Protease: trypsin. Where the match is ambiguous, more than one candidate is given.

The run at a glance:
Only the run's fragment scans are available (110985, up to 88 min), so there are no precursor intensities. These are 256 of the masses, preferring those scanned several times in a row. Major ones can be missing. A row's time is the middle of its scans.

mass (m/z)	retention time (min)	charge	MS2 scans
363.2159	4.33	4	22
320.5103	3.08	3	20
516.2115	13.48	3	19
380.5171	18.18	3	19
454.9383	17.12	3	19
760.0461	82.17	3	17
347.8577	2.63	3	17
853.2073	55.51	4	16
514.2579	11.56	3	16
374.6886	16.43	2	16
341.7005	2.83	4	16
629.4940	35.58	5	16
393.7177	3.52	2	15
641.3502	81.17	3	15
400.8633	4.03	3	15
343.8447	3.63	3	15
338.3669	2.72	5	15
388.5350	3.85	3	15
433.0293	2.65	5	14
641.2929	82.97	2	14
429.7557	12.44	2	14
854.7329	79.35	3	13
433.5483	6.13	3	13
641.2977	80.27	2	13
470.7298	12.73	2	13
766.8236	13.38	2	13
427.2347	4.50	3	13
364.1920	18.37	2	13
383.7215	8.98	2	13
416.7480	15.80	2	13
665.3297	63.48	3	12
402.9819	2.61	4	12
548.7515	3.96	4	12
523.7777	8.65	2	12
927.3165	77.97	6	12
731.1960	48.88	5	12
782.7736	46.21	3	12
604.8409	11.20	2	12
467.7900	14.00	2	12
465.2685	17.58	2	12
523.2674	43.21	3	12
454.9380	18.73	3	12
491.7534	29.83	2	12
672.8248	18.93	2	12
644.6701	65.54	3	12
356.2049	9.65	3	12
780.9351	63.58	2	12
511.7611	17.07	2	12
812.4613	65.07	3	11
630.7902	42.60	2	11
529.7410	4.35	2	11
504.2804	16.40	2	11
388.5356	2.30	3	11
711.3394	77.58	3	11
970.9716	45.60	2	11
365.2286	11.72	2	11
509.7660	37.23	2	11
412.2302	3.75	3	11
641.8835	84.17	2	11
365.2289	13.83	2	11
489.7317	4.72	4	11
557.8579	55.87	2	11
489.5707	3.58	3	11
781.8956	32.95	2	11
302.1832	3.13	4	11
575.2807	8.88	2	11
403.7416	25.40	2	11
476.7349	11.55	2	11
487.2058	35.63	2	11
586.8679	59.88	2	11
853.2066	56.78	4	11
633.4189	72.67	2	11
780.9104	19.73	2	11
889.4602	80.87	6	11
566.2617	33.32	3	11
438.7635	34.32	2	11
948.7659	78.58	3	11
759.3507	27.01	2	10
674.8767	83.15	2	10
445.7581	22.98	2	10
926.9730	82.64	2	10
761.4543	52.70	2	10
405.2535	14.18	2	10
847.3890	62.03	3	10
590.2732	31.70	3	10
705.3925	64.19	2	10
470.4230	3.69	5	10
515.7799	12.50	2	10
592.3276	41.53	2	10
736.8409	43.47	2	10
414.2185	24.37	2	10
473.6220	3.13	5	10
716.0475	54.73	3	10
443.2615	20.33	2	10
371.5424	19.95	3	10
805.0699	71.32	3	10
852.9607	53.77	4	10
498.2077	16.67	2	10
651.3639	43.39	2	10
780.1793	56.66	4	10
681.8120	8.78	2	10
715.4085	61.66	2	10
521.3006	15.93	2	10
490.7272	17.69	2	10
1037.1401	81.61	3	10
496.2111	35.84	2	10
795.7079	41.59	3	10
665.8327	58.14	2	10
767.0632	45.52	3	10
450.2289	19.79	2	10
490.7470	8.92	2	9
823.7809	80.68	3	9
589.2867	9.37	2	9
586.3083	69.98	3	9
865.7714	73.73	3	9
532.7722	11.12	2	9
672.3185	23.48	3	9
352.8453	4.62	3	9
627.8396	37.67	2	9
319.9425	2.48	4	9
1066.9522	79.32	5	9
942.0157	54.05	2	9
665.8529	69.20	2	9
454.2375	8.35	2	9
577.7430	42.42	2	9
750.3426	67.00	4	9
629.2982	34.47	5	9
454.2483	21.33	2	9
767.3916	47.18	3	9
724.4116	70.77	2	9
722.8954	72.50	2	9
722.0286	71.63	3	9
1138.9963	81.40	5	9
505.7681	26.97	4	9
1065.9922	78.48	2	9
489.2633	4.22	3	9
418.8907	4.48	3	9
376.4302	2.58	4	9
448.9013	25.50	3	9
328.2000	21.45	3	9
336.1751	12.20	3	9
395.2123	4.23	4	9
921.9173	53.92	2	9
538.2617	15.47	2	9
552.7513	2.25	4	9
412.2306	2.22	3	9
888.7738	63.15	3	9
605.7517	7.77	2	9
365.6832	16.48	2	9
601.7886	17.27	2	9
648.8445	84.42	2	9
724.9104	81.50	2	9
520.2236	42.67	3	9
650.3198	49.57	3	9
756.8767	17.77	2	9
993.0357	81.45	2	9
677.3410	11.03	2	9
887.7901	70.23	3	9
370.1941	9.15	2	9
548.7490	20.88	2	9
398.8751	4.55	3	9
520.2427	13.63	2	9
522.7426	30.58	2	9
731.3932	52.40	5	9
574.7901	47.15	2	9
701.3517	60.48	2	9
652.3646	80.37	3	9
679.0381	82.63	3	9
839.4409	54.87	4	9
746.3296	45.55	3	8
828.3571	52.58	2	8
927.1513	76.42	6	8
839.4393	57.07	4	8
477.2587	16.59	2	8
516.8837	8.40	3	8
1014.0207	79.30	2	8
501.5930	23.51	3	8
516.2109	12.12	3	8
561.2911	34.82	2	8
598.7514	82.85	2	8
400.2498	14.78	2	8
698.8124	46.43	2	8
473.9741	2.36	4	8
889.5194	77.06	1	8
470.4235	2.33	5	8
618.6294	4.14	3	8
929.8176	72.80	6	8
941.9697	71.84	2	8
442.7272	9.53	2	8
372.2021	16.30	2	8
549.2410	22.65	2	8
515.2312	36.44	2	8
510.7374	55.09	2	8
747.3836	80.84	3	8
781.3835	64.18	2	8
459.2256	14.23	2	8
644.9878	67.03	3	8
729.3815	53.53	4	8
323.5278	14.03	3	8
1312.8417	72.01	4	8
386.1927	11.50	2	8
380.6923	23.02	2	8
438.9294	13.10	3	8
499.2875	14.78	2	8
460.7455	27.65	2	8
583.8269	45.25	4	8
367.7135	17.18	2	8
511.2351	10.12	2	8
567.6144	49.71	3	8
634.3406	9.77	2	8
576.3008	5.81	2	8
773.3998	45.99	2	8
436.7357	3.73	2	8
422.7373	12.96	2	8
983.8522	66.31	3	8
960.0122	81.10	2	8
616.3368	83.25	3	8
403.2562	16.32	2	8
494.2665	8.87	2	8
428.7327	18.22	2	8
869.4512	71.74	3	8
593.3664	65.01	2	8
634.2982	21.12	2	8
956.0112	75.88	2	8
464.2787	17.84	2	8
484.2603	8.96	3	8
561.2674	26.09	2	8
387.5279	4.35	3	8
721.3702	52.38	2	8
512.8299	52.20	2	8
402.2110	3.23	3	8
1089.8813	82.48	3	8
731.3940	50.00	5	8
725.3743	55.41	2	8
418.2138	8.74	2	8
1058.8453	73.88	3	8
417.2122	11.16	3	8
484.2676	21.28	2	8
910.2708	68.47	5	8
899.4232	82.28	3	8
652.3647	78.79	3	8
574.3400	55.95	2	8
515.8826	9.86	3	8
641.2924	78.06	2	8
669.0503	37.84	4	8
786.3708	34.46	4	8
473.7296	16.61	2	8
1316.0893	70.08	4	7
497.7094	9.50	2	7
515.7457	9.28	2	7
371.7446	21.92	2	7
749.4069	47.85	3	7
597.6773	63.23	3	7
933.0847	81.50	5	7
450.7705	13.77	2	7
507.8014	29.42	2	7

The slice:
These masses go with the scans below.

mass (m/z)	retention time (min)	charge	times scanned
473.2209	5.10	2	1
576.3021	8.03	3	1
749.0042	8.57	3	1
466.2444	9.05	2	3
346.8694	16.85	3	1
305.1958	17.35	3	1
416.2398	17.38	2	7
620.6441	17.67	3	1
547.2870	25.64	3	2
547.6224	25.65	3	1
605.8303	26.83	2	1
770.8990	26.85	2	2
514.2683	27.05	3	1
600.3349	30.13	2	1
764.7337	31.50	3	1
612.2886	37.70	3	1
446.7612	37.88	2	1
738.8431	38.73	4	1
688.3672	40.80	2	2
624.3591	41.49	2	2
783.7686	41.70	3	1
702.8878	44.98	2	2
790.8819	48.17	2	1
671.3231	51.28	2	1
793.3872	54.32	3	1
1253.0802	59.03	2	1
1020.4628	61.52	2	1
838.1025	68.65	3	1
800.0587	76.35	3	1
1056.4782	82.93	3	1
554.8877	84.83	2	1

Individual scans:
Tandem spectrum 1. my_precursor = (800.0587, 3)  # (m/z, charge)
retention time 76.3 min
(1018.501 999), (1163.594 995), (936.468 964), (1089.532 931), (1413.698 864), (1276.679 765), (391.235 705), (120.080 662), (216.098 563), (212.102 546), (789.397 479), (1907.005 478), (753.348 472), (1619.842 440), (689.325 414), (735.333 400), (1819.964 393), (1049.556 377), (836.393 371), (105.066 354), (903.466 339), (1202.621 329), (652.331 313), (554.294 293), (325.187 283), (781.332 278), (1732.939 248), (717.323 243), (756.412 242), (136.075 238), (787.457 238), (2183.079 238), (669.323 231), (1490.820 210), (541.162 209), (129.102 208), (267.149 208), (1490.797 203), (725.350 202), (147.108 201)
Proposed peptide: SQM(+15.99)ESSIETIINIFHQYSVR
Match confidence: 0.99
Marked peaks: 1163.594 [y_9]; 936.468 [y_7]; 1276.679 [y_10]; 120.080 [immonium F]; 216.098 [b_2]; 789.397 [y_6]; 1907.005 [y_16]; 1619.842 [y_13]; 1819.964 [y_15]; 1049.556 [y_8]; 652.331 [y_5]; 1732.939 [y_14]; 136.075 [immonium Y]; 2183.079 [y_18]; 1490.820 [y_12]

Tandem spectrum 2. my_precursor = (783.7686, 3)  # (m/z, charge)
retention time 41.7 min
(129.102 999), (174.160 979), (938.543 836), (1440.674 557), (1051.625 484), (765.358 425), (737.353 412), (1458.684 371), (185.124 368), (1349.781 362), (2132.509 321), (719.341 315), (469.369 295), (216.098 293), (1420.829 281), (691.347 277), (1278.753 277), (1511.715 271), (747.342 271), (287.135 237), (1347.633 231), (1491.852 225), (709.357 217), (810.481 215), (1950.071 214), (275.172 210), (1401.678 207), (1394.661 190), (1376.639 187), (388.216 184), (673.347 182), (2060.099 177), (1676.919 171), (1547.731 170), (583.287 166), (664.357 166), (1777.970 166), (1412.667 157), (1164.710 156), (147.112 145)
Proposed peptide: LASQATTNAAAANLLGAHTLAIGAK
Match confidence: 0.99
Marked peaks: 129.102 [y_1-H2O]; 938.543 [y_10]; 1051.625 [y_11]; 1349.781 [y_14]; 1420.829 [y_15]; 1278.753 [y_13]; 287.135 [internal ASQ]; 1491.852 [y_16]; 810.481 [y_8]; 1950.071 [y_21]; 275.172 [y_3]; 673.347 [b_7]; 2060.099 [y_22-H2O]; 1676.919 [y_18]; 1777.970 [y_19]; 1164.710 [y_12]; 147.112 [y_1]

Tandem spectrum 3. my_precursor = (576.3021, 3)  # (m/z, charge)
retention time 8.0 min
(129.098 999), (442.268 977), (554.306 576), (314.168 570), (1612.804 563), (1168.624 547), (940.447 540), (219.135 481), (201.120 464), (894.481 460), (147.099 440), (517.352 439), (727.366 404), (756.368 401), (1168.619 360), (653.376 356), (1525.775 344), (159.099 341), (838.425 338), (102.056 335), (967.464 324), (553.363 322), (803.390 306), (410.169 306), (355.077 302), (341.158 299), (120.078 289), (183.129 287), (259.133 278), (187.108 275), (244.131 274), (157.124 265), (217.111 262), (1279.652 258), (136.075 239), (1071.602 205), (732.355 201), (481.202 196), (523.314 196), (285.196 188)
Proposed peptide: ISVEEPSKEEGVPPTK picked at isotope +1
Match confidence: 0.70
Competing matches: something unlisted [0.30]
Marked peaks: 442.268 [y_4]; 1612.804 [y_15]; 201.120 [b_2]; 1168.619 [y_11]; 1525.775 [y_14]; 838.425 [y_8-H2O]; 102.056 [immonium E]; 1279.652 [y_12-H2O]

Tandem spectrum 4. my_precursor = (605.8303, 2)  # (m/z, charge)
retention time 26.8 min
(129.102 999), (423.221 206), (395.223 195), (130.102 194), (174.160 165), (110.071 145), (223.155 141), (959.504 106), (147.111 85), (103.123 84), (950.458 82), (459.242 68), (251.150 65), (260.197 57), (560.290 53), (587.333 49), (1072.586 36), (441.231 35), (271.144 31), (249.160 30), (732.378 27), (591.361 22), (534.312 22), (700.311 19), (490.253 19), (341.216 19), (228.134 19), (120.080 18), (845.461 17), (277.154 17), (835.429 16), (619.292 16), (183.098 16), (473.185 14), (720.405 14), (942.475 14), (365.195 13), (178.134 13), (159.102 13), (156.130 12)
Proposed peptide: HINLLEDDIK picked at isotope +1
Match confidence: 0.99
Marked peaks: 129.102 [y_1-H2O]; 110.071 [immonium H]; 223.155 [a_2]; 959.504 [y_8]; 147.111 [y_1]; 950.458 [b_8]; 251.150 [b_2]; 260.197 [y_2]; 1072.586 [y_9]; 732.378 [y_6]; 591.361 [b_5]; 490.253 [y_4]; 341.216 [internal INL]; 845.461 [y_7]; 835.429 [b_7]; 619.292 [y_5]; 473.185 [internal LEDD]; 720.405 [b_6]; 942.475 [y_8-NH3]; 365.195 [b_3]

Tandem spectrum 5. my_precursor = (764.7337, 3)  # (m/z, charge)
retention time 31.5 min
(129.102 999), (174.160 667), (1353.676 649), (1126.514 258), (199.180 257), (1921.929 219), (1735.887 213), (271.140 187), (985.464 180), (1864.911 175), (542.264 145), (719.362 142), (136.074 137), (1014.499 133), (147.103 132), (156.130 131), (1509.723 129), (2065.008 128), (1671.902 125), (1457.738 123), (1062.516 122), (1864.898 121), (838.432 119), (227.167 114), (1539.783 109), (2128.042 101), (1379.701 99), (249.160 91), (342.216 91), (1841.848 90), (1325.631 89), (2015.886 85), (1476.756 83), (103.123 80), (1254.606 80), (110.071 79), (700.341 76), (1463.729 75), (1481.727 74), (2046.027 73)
Proposed peptide: IIEEAPVTIAKPQTFTEM(+15.99)EK picked at isotope +1
Match confidence: 0.80
Competing matches: IIEEAPVTIAKP(+15.99)QTFTEMEK picked at isotope +1 [0.10]
The fragments leave the site open.
Marked peaks under the best match: 129.102 [y_1-H2O]; 1126.514 [y_9]; 199.180 [a_2]; 1735.887 [y_15]; 2065.008 [y_18]; 1671.902 [y_15-CH4SO]; 1062.516 [y_9-CH4SO]; 1539.783 [y_13]; 2128.042 [b_19-NH3]; 1325.631 [y_11]; 1254.606 [y_10]

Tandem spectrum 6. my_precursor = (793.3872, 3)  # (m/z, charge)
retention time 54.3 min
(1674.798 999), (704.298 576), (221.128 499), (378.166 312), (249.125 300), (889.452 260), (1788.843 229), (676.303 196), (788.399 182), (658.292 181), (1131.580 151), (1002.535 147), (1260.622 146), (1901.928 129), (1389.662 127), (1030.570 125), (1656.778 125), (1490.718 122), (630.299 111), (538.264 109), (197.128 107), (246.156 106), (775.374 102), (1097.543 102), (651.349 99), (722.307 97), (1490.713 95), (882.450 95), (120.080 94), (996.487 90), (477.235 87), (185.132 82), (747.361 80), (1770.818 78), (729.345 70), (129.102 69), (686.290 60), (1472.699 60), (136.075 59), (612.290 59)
Proposed peptide: TFEVLNPSTEEEITHIYEAR
Match confidence: 0.99
Marked peaks: 1674.798 [y_14]; 221.128 [a_2]; 378.166 [b_3]; 249.125 [b_2]; 889.452 [y_7]; 1788.843 [y_15]; 788.399 [y_6]; 1131.580 [y_9]; 1002.535 [y_8]; 1260.622 [y_10]; 1901.928 [y_16]; 1389.662 [y_11]; 1656.778 [y_14-H2O]; 538.264 [y_4]; 246.156 [y_2]; 651.349 [y_5]; 1490.713 [y_12]; 120.080 [immonium F]; 477.235 [b_4]; 1770.818 [y_15-H2O]; 136.075 [immonium Y]

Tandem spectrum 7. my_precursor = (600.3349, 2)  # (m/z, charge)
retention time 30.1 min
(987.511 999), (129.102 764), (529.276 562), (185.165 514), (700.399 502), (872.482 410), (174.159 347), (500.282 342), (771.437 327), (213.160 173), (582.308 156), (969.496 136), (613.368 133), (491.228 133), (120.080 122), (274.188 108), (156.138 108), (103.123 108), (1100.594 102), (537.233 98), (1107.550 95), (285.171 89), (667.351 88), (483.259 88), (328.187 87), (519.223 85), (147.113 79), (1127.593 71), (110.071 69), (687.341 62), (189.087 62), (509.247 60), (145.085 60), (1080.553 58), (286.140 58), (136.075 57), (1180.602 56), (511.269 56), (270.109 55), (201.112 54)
Proposed peptide: VLDTASLPEVR
Match confidence: 0.99
Marked peaks: 987.511 [y_9]; 185.165 [a_2]; 872.482 [y_8]; 500.282 [y_4]; 771.437 [y_7]; 213.160 [b_2]; 969.496 [y_9-H2O]; 613.368 [y_5]; 274.188 [y_2]; 1100.594 [y_10]; 483.259 [y_4-NH3]; 328.187 [b_3]

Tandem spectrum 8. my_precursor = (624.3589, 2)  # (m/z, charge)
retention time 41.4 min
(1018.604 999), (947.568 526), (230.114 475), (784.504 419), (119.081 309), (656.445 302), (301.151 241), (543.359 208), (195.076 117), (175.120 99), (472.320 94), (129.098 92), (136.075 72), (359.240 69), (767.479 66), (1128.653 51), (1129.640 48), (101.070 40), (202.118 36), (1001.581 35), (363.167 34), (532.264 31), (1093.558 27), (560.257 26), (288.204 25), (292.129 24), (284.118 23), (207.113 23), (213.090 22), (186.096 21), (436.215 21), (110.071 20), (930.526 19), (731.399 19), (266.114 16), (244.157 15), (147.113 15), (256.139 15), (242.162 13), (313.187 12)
Proposed peptide: TQAYQLALAIR
Match confidence: 0.99
Marked peaks: 1018.604 [y_9]; 947.568 [y_8]; 230.114 [b_2]; 784.504 [y_7]; 656.445 [y_6]; 301.151 [b_3]; 543.359 [y_5]; 175.120 [y_1]; 472.320 [y_4]; 136.075 [immonium Y]; 359.240 [y_3]; 767.479 [y_7-NH3]; 1129.640 [y_10-NH3]; 101.070 [immonium Q]; 202.118 [a_2]; 1001.581 [y_9-NH3]; 363.167 [internal QAY]; 288.204 [y_2]; 292.129 [internal YQ]; 213.090 [b_2-NH3]; 313.187 [internal QLA]

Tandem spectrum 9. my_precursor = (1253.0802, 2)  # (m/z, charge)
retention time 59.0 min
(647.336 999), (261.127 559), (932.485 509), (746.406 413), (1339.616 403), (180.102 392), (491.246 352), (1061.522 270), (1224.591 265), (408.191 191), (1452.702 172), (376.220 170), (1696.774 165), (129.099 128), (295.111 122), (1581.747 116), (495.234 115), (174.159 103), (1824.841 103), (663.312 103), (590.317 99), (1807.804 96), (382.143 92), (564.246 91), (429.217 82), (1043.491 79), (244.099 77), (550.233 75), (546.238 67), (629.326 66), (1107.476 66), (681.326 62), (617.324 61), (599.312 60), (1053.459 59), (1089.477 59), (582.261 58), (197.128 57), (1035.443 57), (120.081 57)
Proposed peptide: IM(+15.99)FSSVQDEIDYEWVGVDTQK
Match confidence: 0.99
Marked peaks: 647.336 [y_6]; 261.127 [b_2]; 932.485 [y_8]; 746.406 [y_7]; 1339.616 [y_11]; 491.246 [y_4]; 1061.522 [y_9]; 1224.591 [y_10]; 408.191 [b_3]; 1452.702 [y_12]; 376.220 [y_3]; 1696.774 [y_14]; 295.111 [internal M(+15.99)F]; 1581.747 [y_13]; 1824.841 [y_15]; 663.312 [b_6-H2O]; 590.317 [y_5]; 1807.804 [y_15-NH3]; 382.143 [internal M(+15.99)FS]; 564.246 [b_5-H2O]; 629.326 [y_6-H2O]; 681.326 [b_6]; 1053.459 [b_9]; 582.261 [b_5]; 197.128 [b_2-CH4SO]; 1035.443 [b_9-H2O]; 120.081 [immonium F]

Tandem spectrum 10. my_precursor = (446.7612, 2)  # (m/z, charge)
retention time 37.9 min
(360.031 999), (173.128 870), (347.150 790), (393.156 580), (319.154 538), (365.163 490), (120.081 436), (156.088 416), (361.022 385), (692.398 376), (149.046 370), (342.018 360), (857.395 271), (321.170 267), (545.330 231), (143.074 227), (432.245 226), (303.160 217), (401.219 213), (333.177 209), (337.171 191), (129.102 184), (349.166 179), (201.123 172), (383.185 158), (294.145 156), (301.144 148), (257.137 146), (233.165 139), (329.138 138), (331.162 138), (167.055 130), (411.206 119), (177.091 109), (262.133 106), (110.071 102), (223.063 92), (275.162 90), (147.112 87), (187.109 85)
Proposed peptide: SLFLVADK
Match confidence: 0.90
Marked peaks: 173.128 [a_2]; 120.081 [immonium F]; 692.398 [y_6]; 545.330 [y_5]; 432.245 [y_4]; 333.177 [y_3]; 129.102 [y_1-H2O]; 201.123 [b_2]; 147.112 [y_1]

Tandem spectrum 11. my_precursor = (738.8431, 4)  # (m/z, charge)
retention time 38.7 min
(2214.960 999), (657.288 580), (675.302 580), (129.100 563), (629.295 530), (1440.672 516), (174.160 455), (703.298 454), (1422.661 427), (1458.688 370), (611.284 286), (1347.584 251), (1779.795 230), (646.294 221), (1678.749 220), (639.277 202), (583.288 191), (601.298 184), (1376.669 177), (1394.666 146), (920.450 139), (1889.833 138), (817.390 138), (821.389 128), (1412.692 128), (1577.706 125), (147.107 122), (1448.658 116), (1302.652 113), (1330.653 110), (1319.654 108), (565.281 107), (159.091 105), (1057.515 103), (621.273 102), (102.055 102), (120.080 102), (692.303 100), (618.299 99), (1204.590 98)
Proposed peptide: WEKPFEVEQTTEEDFHVDEETTVK
Match confidence: 0.90
Marked peaks: 629.295 [b_10-NH3²⁺]; 1779.795 [y_15]; 1678.749 [y_14]; 920.450 [y_8]; 1889.833 [y_16-H2O]; 817.390 [b_6]; 821.389 [y_7]; 1577.706 [y_13]; 1448.658 [y_12]; 159.091 [immonium W]; 1057.515 [y_9]; 102.055 [immonium E]; 120.080 [immonium F]; 1204.590 [y_10]

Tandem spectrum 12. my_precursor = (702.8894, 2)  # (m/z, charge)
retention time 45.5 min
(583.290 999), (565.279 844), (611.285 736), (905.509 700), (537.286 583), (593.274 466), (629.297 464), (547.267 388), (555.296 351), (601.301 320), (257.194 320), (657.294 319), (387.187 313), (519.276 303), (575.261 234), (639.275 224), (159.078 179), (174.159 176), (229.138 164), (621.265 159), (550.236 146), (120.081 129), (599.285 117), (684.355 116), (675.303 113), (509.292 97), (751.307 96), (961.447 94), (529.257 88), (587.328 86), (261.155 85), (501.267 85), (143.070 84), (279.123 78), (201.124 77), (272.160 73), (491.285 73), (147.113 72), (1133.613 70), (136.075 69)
Proposed peptide: SALDIPYVQVATK
Match confidence: 0.90
Marked peaks: 905.509 [y_8]; 387.187 [b_4]; 159.078 [b_2]; 272.160 [b_3]; 147.113 [y_1]; 1133.613 [y_10]; 136.075 [immonium Y]

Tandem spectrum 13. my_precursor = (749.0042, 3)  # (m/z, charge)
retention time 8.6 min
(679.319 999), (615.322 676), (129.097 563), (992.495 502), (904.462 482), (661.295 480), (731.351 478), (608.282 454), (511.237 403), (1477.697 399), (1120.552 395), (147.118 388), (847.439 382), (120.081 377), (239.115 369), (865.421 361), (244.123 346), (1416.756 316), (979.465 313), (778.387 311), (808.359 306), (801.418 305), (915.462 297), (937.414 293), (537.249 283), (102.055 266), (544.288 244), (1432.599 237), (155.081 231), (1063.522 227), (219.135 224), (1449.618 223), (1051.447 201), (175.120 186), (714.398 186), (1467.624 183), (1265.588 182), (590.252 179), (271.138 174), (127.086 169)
Proposed peptide: THSTYAFENNTNSVAASQM(+15.99)R
Match confidence: 0.99
Marked peaks: 679.319 [y_6]; 615.322 [y_6-CH4SO]; 661.295 [b_6]; 608.282 [y_5]; 120.081 [immonium F]; 239.115 [b_2]; 865.421 [y_8]; 979.465 [y_9]; 778.387 [y_7]; 808.359 [b_7]; 801.418 [y_8-CH4SO]; 915.462 [y_9-CH4SO]; 937.414 [b_8]; 537.249 [y_4]; 102.055 [immonium E]; 544.288 [y_5-CH4SO]; 1449.618 [b_13-H2O]; 1051.447 [b_9]; 175.120 [y_1]; 1467.624 [b_13]; 590.252 [b_5]

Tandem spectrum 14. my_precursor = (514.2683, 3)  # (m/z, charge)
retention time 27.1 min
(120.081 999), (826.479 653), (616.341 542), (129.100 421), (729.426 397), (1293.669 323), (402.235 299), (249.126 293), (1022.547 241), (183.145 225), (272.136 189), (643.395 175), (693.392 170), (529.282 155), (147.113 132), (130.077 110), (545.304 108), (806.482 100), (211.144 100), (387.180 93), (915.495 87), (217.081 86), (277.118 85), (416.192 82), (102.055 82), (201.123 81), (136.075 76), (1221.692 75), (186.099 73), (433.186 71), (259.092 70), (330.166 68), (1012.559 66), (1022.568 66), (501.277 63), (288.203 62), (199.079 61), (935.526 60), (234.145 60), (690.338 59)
Proposed peptide: FEELSEIYKPASK
Match confidence: 0.99
Marked peaks: 120.081 [immonium F]; 402.235 [y_4]; 249.126 [a_2]; 1022.547 [y_9]; 693.392 [y_6]; 147.113 [y_1]; 806.482 [y_7]; 277.118 [b_2]; 102.055 [immonium E]; 136.075 [immonium Y]; 330.166 [internal ELS]; 935.526 [y_8]; 234.145 [y_2]
Further peaks fit a co-eluting peptide: LSPLAQELR (2+), giving 201.123 [b_2]; 288.203 [y_2]; 545.304 [y_4]; 616.341 [y_5]; 729.426 [y_6]; 826.479 [y_7]

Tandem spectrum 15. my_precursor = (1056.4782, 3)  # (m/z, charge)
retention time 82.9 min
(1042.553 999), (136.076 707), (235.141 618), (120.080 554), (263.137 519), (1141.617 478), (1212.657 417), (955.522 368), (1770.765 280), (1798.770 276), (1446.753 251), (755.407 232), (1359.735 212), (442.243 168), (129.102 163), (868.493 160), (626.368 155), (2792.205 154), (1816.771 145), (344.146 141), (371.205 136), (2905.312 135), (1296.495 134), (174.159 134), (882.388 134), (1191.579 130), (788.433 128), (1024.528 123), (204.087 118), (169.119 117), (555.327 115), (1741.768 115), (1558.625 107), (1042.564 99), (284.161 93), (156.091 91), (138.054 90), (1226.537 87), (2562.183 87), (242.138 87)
Proposed peptide: YVLN(+0.98)DFESEESDEYSFAVSSLEALASHK
Match confidence: 0.90
Marked peaks: 1042.553 [y_10]; 136.076 [immonium Y]; 235.141 [a_2]; 120.080 [immonium F]; 263.137 [b_2]; 1141.617 [y_11]; 1212.657 [y_12]; 955.522 [y_9]; 1446.753 [y_14]; 755.407 [y_7]; 1359.735 [y_13]; 442.243 [y_4]; 129.102 [y_1-H2O]; 868.493 [y_8]; 626.368 [y_6]; 2792.205 [y_25]; 344.146 [internal LN(+0.98)D]; 371.205 [y_3]; 2905.312 [y_26]; 882.388 [b_7]; 1024.528 [y_10-H2O]; 555.327 [y_5]; 1558.625 [b_13]; 2562.183 [y_23]

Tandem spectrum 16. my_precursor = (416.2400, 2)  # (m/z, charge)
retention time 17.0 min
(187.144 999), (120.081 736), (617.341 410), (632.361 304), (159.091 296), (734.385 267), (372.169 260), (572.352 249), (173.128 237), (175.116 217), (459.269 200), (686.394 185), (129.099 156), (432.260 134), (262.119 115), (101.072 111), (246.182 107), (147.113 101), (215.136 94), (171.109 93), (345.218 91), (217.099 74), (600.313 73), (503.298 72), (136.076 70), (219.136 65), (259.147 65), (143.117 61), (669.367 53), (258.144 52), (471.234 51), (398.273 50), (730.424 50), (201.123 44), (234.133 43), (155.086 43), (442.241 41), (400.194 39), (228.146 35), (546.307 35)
Proposed peptide: TINAWVK
Match confidence: 0.99
Marked peaks: 187.144 [a_2]; 617.341 [y_5]; 159.091 [immonium W]; 372.169 [internal NAW]; 432.260 [y_3]; 246.182 [y_2]; 147.113 [y_1]; 215.136 [b_2]; 600.313 [y_5-NH3]; 503.298 [y_4]; 471.234 [internal NAWV]; 730.424 [y_6]

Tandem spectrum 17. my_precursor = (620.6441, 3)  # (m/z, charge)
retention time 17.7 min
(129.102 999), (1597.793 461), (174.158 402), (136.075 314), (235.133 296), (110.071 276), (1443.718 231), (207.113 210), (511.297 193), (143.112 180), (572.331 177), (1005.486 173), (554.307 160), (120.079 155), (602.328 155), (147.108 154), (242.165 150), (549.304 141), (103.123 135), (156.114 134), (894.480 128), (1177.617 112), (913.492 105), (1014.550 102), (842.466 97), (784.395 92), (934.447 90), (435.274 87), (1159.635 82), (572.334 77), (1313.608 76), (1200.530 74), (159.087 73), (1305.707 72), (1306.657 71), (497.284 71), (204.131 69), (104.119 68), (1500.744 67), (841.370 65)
Proposed peptide: VYPGHEYTAGNVHFIR
Match confidence: 0.99
Marked peaks: 1597.793 [y_14]; 136.075 [immonium Y]; 110.071 [immonium H]; 1443.718 [y_12]; 572.331 [y_4]; 120.079 [immonium F]; 1177.617 [y_10]; 1014.550 [y_9]; 842.466 [y_7]; 435.274 [y_3]; 1306.657 [y_11]; 1500.744 [y_13]

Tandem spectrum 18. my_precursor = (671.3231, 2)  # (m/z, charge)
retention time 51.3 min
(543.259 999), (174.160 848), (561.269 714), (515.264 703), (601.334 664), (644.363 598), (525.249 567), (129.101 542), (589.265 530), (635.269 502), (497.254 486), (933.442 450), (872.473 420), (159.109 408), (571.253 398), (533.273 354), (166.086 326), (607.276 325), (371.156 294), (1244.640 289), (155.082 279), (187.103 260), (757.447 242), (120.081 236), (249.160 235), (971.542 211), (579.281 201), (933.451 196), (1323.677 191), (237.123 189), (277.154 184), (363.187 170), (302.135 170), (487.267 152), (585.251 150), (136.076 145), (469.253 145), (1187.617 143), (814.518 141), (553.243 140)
Proposed peptide: YLMPGLGDFGDR picked at isotope +1
Match confidence: 0.55
Competing matches: something unlisted [0.45]
Marked peaks: 933.442 [y_9]; 120.081 [immonium F]; 249.160 [a_2]; 277.154 [b_2]; 136.076 [immonium Y]

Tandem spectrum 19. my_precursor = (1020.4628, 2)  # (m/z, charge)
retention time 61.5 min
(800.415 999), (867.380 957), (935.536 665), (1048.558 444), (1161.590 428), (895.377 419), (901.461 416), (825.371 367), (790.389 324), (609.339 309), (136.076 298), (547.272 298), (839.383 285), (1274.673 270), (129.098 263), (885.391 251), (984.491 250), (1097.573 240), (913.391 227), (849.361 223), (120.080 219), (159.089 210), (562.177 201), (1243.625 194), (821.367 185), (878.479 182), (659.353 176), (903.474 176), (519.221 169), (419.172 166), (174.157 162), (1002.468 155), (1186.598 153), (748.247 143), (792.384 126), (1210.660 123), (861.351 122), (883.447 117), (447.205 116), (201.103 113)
Proposed peptide: EDGYDWLIM(+15.99)TPGVGLDDK
Match confidence: 0.90
Marked peaks: 800.415 [y_8]; 1161.590 [y_11]; 901.461 [y_9]; 136.076 [immonium Y]; 547.272 [y_5]; 1274.673 [y_12]; 159.089 [immonium W]; 562.177 [b_5-H2O]; 748.247 [b_6-H2O]; 861.351 [b_7-H2O]; 883.447 [y_9-H2O]

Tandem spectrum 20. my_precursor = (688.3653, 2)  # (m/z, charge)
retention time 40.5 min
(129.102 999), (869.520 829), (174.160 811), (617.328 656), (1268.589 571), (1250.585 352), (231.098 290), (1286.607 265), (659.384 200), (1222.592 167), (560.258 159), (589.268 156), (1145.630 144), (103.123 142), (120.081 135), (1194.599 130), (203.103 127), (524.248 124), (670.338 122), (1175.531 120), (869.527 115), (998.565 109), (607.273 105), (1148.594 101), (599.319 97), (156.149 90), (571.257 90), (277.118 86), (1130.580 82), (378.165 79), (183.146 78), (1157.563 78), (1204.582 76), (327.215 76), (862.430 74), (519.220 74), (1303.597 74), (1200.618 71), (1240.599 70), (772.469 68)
Proposed peptide: TEFEPIGGVISAR
Match confidence: 0.99
Marked peaks: 869.520 [y_9]; 231.098 [b_2]; 659.384 [y_7]; 1145.630 [y_11]; 120.081 [immonium F]; 203.103 [a_2]; 998.565 [y_10]; 1130.580 [b_11]; 378.165 [b_3]; 772.469 [y_8]

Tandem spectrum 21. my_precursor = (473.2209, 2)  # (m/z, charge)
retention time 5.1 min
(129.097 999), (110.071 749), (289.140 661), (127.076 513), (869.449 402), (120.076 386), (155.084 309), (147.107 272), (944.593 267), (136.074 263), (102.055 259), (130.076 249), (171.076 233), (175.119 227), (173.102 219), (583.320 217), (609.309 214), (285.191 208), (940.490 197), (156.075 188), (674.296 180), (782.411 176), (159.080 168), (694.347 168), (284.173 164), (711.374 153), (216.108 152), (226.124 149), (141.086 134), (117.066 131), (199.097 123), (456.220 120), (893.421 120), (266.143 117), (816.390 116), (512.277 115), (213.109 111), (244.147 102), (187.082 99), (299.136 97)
Proposed peptide: no reliable match

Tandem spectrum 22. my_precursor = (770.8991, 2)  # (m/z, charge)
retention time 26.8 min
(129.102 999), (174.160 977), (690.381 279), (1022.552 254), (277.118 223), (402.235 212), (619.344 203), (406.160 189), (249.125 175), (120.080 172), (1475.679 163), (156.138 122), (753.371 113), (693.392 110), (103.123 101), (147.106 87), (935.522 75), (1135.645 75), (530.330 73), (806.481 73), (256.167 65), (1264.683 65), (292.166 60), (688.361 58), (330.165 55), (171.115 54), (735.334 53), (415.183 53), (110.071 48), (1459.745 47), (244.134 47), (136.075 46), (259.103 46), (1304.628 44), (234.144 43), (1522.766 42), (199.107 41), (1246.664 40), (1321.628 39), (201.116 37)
The same neutral mass as scan 14, in a different charge state and at about the same time. Shared peaks include that scan's b_2, y_2, y_4, y_6, y_7, y_8 and y_9.
Proposed peptide: FEELSEIYKPASK
Match confidence: 0.99
Marked peaks: 129.102 [y_1-H2O]; 1022.552 [y_9]; 277.118 [b_2]; 402.235 [y_4]; 406.160 [b_3]; 249.125 [a_2]; 120.080 [immonium F]; 693.392 [y_6]; 935.522 [y_8]; 1135.645 [y_10]; 530.330 [y_5]; 806.481 [y_7]; 1264.683 [y_11]; 688.361 [y_12-H2O²⁺]; 330.165 [internal ELS]; 136.075 [immonium Y]; 259.103 [b_2-H2O]; 234.144 [y_2]; 1246.664 [y_11-H2O]

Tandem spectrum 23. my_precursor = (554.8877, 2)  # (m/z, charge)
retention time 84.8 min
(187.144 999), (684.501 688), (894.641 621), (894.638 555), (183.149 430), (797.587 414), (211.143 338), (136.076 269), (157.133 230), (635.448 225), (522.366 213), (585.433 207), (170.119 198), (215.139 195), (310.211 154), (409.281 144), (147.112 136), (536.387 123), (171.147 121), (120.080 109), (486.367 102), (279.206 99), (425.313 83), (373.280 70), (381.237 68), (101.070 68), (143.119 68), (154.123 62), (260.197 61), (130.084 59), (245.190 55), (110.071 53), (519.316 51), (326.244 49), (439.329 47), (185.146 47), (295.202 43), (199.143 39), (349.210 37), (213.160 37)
Proposed peptide: TLPLVVLLLK
Match confidence: 0.99
Marked peaks: 187.144 [a_2]; 684.501 [y_6]; 894.638 [y_8]; 183.149 [internal LP-CO]; 797.587 [y_7]; 211.143 [internal LP]; 635.448 [internal PLVVLL]; 522.366 [internal PLVVL]; 585.433 [y_5]; 215.139 [b_2]; 310.211 [internal PLV]; 409.281 [internal PLVV]; 147.112 [y_1]; 486.367 [y_4]; 425.313 [internal LVVL]; 373.280 [y_3]; 260.197 [y_2]; 326.244 [internal VLL]; 439.329 [internal VLLL]; 199.143 [internal VV]; 213.160 [internal LV]

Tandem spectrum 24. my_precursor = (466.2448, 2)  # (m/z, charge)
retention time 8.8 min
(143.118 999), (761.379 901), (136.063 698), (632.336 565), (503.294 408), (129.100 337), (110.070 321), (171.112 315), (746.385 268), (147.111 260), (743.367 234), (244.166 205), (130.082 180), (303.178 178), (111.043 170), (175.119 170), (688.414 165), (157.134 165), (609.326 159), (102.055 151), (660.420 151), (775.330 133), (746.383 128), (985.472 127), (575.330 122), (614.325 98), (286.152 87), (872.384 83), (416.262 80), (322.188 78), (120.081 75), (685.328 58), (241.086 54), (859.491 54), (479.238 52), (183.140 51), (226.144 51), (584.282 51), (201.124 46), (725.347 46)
Proposed peptide: GLEESLQR
Match confidence: 0.98
Marked peaks: 143.118 [a_2]; 761.379 [y_6]; 632.336 [y_5]; 503.294 [y_4]; 171.112 [b_2]; 743.367 [y_6-H2O]; 303.178 [y_2]; 175.119 [y_1]; 102.055 [immonium E]; 614.325 [y_5-H2O]; 286.152 [y_2-NH3]; 416.262 [y_3]; 201.124 [internal SL]
Further peaks fit a co-eluting peptide: ALHFDTVK (2+), giving 147.111 [y_1]; 322.188 [b_3]; 584.282 [b_5]; 609.326 [y_5]; 685.328 [b_6]; 746.383 [y_6]

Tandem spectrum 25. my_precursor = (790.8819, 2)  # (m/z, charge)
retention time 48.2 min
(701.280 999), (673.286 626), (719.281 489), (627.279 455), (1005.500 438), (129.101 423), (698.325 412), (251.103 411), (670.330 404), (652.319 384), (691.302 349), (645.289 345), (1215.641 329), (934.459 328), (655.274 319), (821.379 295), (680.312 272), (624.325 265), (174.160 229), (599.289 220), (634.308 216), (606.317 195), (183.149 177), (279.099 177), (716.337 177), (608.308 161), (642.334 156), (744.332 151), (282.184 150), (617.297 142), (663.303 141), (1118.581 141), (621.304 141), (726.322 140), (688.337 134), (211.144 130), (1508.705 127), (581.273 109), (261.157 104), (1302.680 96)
Proposed peptide: DYSPLALEASSWNK
Match confidence: 0.99
Marked peaks: 1005.500 [y_9]; 129.101 [y_1-H2O]; 251.103 [a_2]; 1215.641 [y_11]; 934.459 [y_8]; 821.379 [y_7]; 279.099 [b_2]; 282.184 [internal PLA]; 1118.581 [y_10]; 621.304 [y_5]; 261.157 [y_2]; 1302.680 [y_12]

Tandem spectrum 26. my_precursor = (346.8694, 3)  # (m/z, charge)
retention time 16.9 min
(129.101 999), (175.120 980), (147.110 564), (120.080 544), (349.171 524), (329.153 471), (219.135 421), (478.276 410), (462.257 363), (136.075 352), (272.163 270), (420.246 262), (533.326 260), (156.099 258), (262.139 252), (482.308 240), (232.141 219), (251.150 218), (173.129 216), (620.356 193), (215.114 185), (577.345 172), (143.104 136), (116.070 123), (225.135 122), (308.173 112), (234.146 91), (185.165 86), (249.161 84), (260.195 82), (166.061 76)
Proposed peptide: IHGLGVLSDK
Match confidence: 0.99
Marked peaks: 129.101 [y_1-H2O]; 147.110 [y_1]; 349.171 [y_3]; 478.276 [b_5]; 462.257 [y_4]; 272.163 [y_5-H2O²⁺]; 262.139 [y_2]; 251.150 [b_2]; 577.345 [b_6]; 308.173 [b_3]

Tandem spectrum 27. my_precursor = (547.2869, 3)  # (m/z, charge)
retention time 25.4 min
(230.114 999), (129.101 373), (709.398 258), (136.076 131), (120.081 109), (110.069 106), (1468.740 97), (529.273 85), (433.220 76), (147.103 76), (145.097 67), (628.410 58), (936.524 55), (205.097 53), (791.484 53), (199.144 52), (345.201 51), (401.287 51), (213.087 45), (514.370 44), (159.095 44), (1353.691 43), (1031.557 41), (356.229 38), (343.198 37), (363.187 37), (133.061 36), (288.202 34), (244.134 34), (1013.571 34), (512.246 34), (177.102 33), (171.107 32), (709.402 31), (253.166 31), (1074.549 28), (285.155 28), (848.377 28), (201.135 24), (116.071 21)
Proposed peptide: LKDEQSM(+15.99)YNLIIR picked at isotope +1
Match confidence: 0.80
Competing matches: something unlisted [0.20]
Marked peaks: 136.076 [immonium Y]; 628.410 [y_5]; 791.484 [y_6]; 401.287 [y_3]; 514.370 [y_4]; 288.202 [y_2]; 848.377 [b_7]

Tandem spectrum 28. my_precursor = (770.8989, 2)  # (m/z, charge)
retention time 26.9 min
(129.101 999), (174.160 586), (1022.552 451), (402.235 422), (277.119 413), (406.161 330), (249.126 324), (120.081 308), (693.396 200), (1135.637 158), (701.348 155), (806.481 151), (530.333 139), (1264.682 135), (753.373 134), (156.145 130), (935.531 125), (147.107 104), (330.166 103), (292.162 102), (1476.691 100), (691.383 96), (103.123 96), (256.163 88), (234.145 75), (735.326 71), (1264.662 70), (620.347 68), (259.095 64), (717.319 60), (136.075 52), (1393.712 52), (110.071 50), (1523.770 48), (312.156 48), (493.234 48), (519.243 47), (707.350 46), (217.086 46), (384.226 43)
The same neutral mass as scan 14, at another charge and at about the same time. Shared peaks include that scan's b_2, y_2, y_4, y_6, y_7, y_8 and y_9.
Proposed peptide: FEELSEIYKPASK
Match confidence: 0.99
Marked peaks: 129.101 [y_1-H2O]; 1022.552 [y_9]; 402.235 [y_4]; 277.119 [b_2]; 406.161 [b_3]; 249.126 [a_2]; 120.081 [immonium F]; 693.396 [y_6]; 1135.637 [y_10]; 806.481 [y_7]; 530.333 [y_5]; 1264.682 [y_11]; 935.531 [y_8]; 330.166 [internal ELS]; 234.145 [y_2]; 735.326 [b_6]; 259.095 [internal EE]; 717.319 [b_6-H2O]; 136.075 [immonium Y]; 1393.712 [y_12]; 312.156 [internal ELS-H2O]; 493.234 [internal SEIY]; 519.243 [b_4]; 384.226 [y_4-H2O]

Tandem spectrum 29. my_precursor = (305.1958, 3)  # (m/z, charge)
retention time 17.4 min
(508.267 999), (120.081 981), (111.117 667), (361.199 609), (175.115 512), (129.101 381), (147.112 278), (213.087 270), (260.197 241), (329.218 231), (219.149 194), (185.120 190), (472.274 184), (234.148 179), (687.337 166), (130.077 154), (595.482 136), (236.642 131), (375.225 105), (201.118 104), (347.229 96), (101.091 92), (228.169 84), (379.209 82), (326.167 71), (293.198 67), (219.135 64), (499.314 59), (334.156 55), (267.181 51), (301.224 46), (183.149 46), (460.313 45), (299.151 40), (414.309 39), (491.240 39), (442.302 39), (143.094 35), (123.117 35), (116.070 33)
Proposed peptide: PDIKLSLK
Match confidence: 0.90
Marked peaks: 129.101 [y_1-H2O]; 147.112 [y_1]; 213.087 [b_2]; 260.197 [y_2]; 329.218 [y_3-H2O]; 347.229 [y_3]; 326.167 [b_3]; 460.313 [y_4]; 442.302 [y_4-H2O]

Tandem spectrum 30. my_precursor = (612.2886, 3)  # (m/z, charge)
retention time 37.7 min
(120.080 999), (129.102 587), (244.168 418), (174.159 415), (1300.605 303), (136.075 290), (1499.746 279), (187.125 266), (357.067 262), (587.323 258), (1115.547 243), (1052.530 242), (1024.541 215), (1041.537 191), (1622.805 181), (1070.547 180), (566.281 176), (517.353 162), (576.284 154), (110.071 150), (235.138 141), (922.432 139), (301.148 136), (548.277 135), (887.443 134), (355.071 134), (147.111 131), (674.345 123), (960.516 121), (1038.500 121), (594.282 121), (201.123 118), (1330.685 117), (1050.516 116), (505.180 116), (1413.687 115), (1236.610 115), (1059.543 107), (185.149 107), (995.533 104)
Proposed peptide: EGFSISYYHYPM(+15.99)VPK picked at isotope +1
Match confidence: 0.85
Competing matches: EGFSISYYHYP(+15.99)MVPK picked at isotope +1 [0.15]
The fragments leave the site open.
Marked peaks under the best match: 120.080 [immonium F]; 129.102 [y_1-H2O]; 244.168 [y_2]; 1300.605 [y_10]; 136.075 [immonium Y]; 587.323 [y_5]; 110.071 [immonium H]; 887.443 [y_7]; 147.111 [y_1]; 1050.516 [y_8]; 1413.687 [y_11]; 1236.610 [y_10-CH4SO]

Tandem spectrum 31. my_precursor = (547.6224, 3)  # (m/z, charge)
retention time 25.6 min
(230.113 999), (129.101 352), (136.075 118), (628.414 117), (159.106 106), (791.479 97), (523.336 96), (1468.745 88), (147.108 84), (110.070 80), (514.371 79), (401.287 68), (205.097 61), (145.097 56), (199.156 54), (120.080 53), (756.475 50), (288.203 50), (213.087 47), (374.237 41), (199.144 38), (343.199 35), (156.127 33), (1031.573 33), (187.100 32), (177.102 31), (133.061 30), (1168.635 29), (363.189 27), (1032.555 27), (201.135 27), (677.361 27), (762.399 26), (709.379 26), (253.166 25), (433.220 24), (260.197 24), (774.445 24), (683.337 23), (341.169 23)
Proposed peptide: LKDEQSM(+15.99)YNLIIR picked at isotope +2
Match confidence: 0.90
Marked peaks: 136.075 [immonium Y]; 628.414 [y_5]; 791.479 [y_6]; 514.371 [y_4]; 401.287 [y_3]; 288.203 [y_2]; 774.445 [y_6-NH3]; 683.337 [b_6-H2O]

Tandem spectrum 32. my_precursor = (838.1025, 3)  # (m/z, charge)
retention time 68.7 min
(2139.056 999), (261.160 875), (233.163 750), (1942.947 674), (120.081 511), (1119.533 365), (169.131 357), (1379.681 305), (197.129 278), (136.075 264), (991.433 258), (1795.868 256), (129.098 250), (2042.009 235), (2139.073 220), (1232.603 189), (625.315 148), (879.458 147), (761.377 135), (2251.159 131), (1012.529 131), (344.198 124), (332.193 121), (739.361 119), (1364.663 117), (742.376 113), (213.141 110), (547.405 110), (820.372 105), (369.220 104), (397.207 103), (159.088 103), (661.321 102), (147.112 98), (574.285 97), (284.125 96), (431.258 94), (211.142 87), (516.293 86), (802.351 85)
Proposed peptide: FLIPVFTESVFIKDDSNEVNAK
Match confidence: 0.99
Marked peaks: 2139.056 [y_19]; 261.160 [b_2]; 233.163 [a_2]; 1942.947 [y_17]; 120.081 [immonium F]; 1119.533 [y_10]; 1379.681 [y_12]; 197.129 [internal PV]; 991.433 [y_9]; 1795.868 [y_16]; 2042.009 [y_18]; 1232.603 [y_11]; 761.377 [y_7]; 344.198 [internal PVF]; 332.193 [y_3]; 661.321 [internal PVFTES]; 147.112 [y_1]; 574.285 [internal PVFTE]; 431.258 [y_4]; 211.142 [internal IP]

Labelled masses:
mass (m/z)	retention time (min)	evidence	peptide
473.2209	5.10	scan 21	unknown
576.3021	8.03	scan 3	ISVEEPSKEEGVPPTK picked at isotope +1 (uncertain)
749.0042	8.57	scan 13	THSTYAFENNTNSVAASQM(+15.99)R
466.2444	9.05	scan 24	GLEESLQR
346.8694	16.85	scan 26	IHGLGVLSDK
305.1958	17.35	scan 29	PDIKLSLK
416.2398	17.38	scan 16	TINAWVK
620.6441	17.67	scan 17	VYPGHEYTAGNVHFIR
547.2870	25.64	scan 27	LKDEQSM(+15.99)YNLIIR picked at isotope +1 (uncertain)
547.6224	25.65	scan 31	LKDEQSM(+15.99)YNLIIR picked at isotope +2
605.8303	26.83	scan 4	HINLLEDDIK picked at isotope +1
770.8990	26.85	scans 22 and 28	FEELSEIYKPASK
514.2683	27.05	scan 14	FEELSEIYKPASK
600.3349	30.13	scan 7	VLDTASLPEVR
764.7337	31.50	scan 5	IIEEAPVTIAKPQTFTEM(+15.99)EK picked at isotope +1 (site uncertain)
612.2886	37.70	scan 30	EGFSISYYHYPM(+15.99)VPK picked at isotope +1 (site uncertain)
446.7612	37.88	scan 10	SLFLVADK
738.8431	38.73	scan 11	WEKPFEVEQTTEEDFHVDEETTVK
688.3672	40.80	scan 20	TEFEPIGGVISAR
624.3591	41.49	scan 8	TQAYQLALAIR
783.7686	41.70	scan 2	LASQATTNAAAANLLGAHTLAIGAK
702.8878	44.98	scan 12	SALDIPYVQVATK
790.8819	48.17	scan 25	DYSPLALEASSWNK
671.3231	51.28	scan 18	YLMPGLGDFGDR picked at isotope +1 (uncertain)
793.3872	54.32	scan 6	TFEVLNPSTEEEITHIYEAR
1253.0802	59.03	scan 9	IM(+15.99)FSSVQDEIDYEWVGVDTQK
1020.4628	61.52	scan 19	EDGYDWLIM(+15.99)TPGVGLDDK
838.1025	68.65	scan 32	FLIPVFTESVFIKDDSNEVNAK
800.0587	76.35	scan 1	SQM(+15.99)ESSIETIINIFHQYSVR
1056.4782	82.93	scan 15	YVLN(+0.98)DFESEESDEYSFAVSSLEALASHK
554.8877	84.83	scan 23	TLPLVVLLLK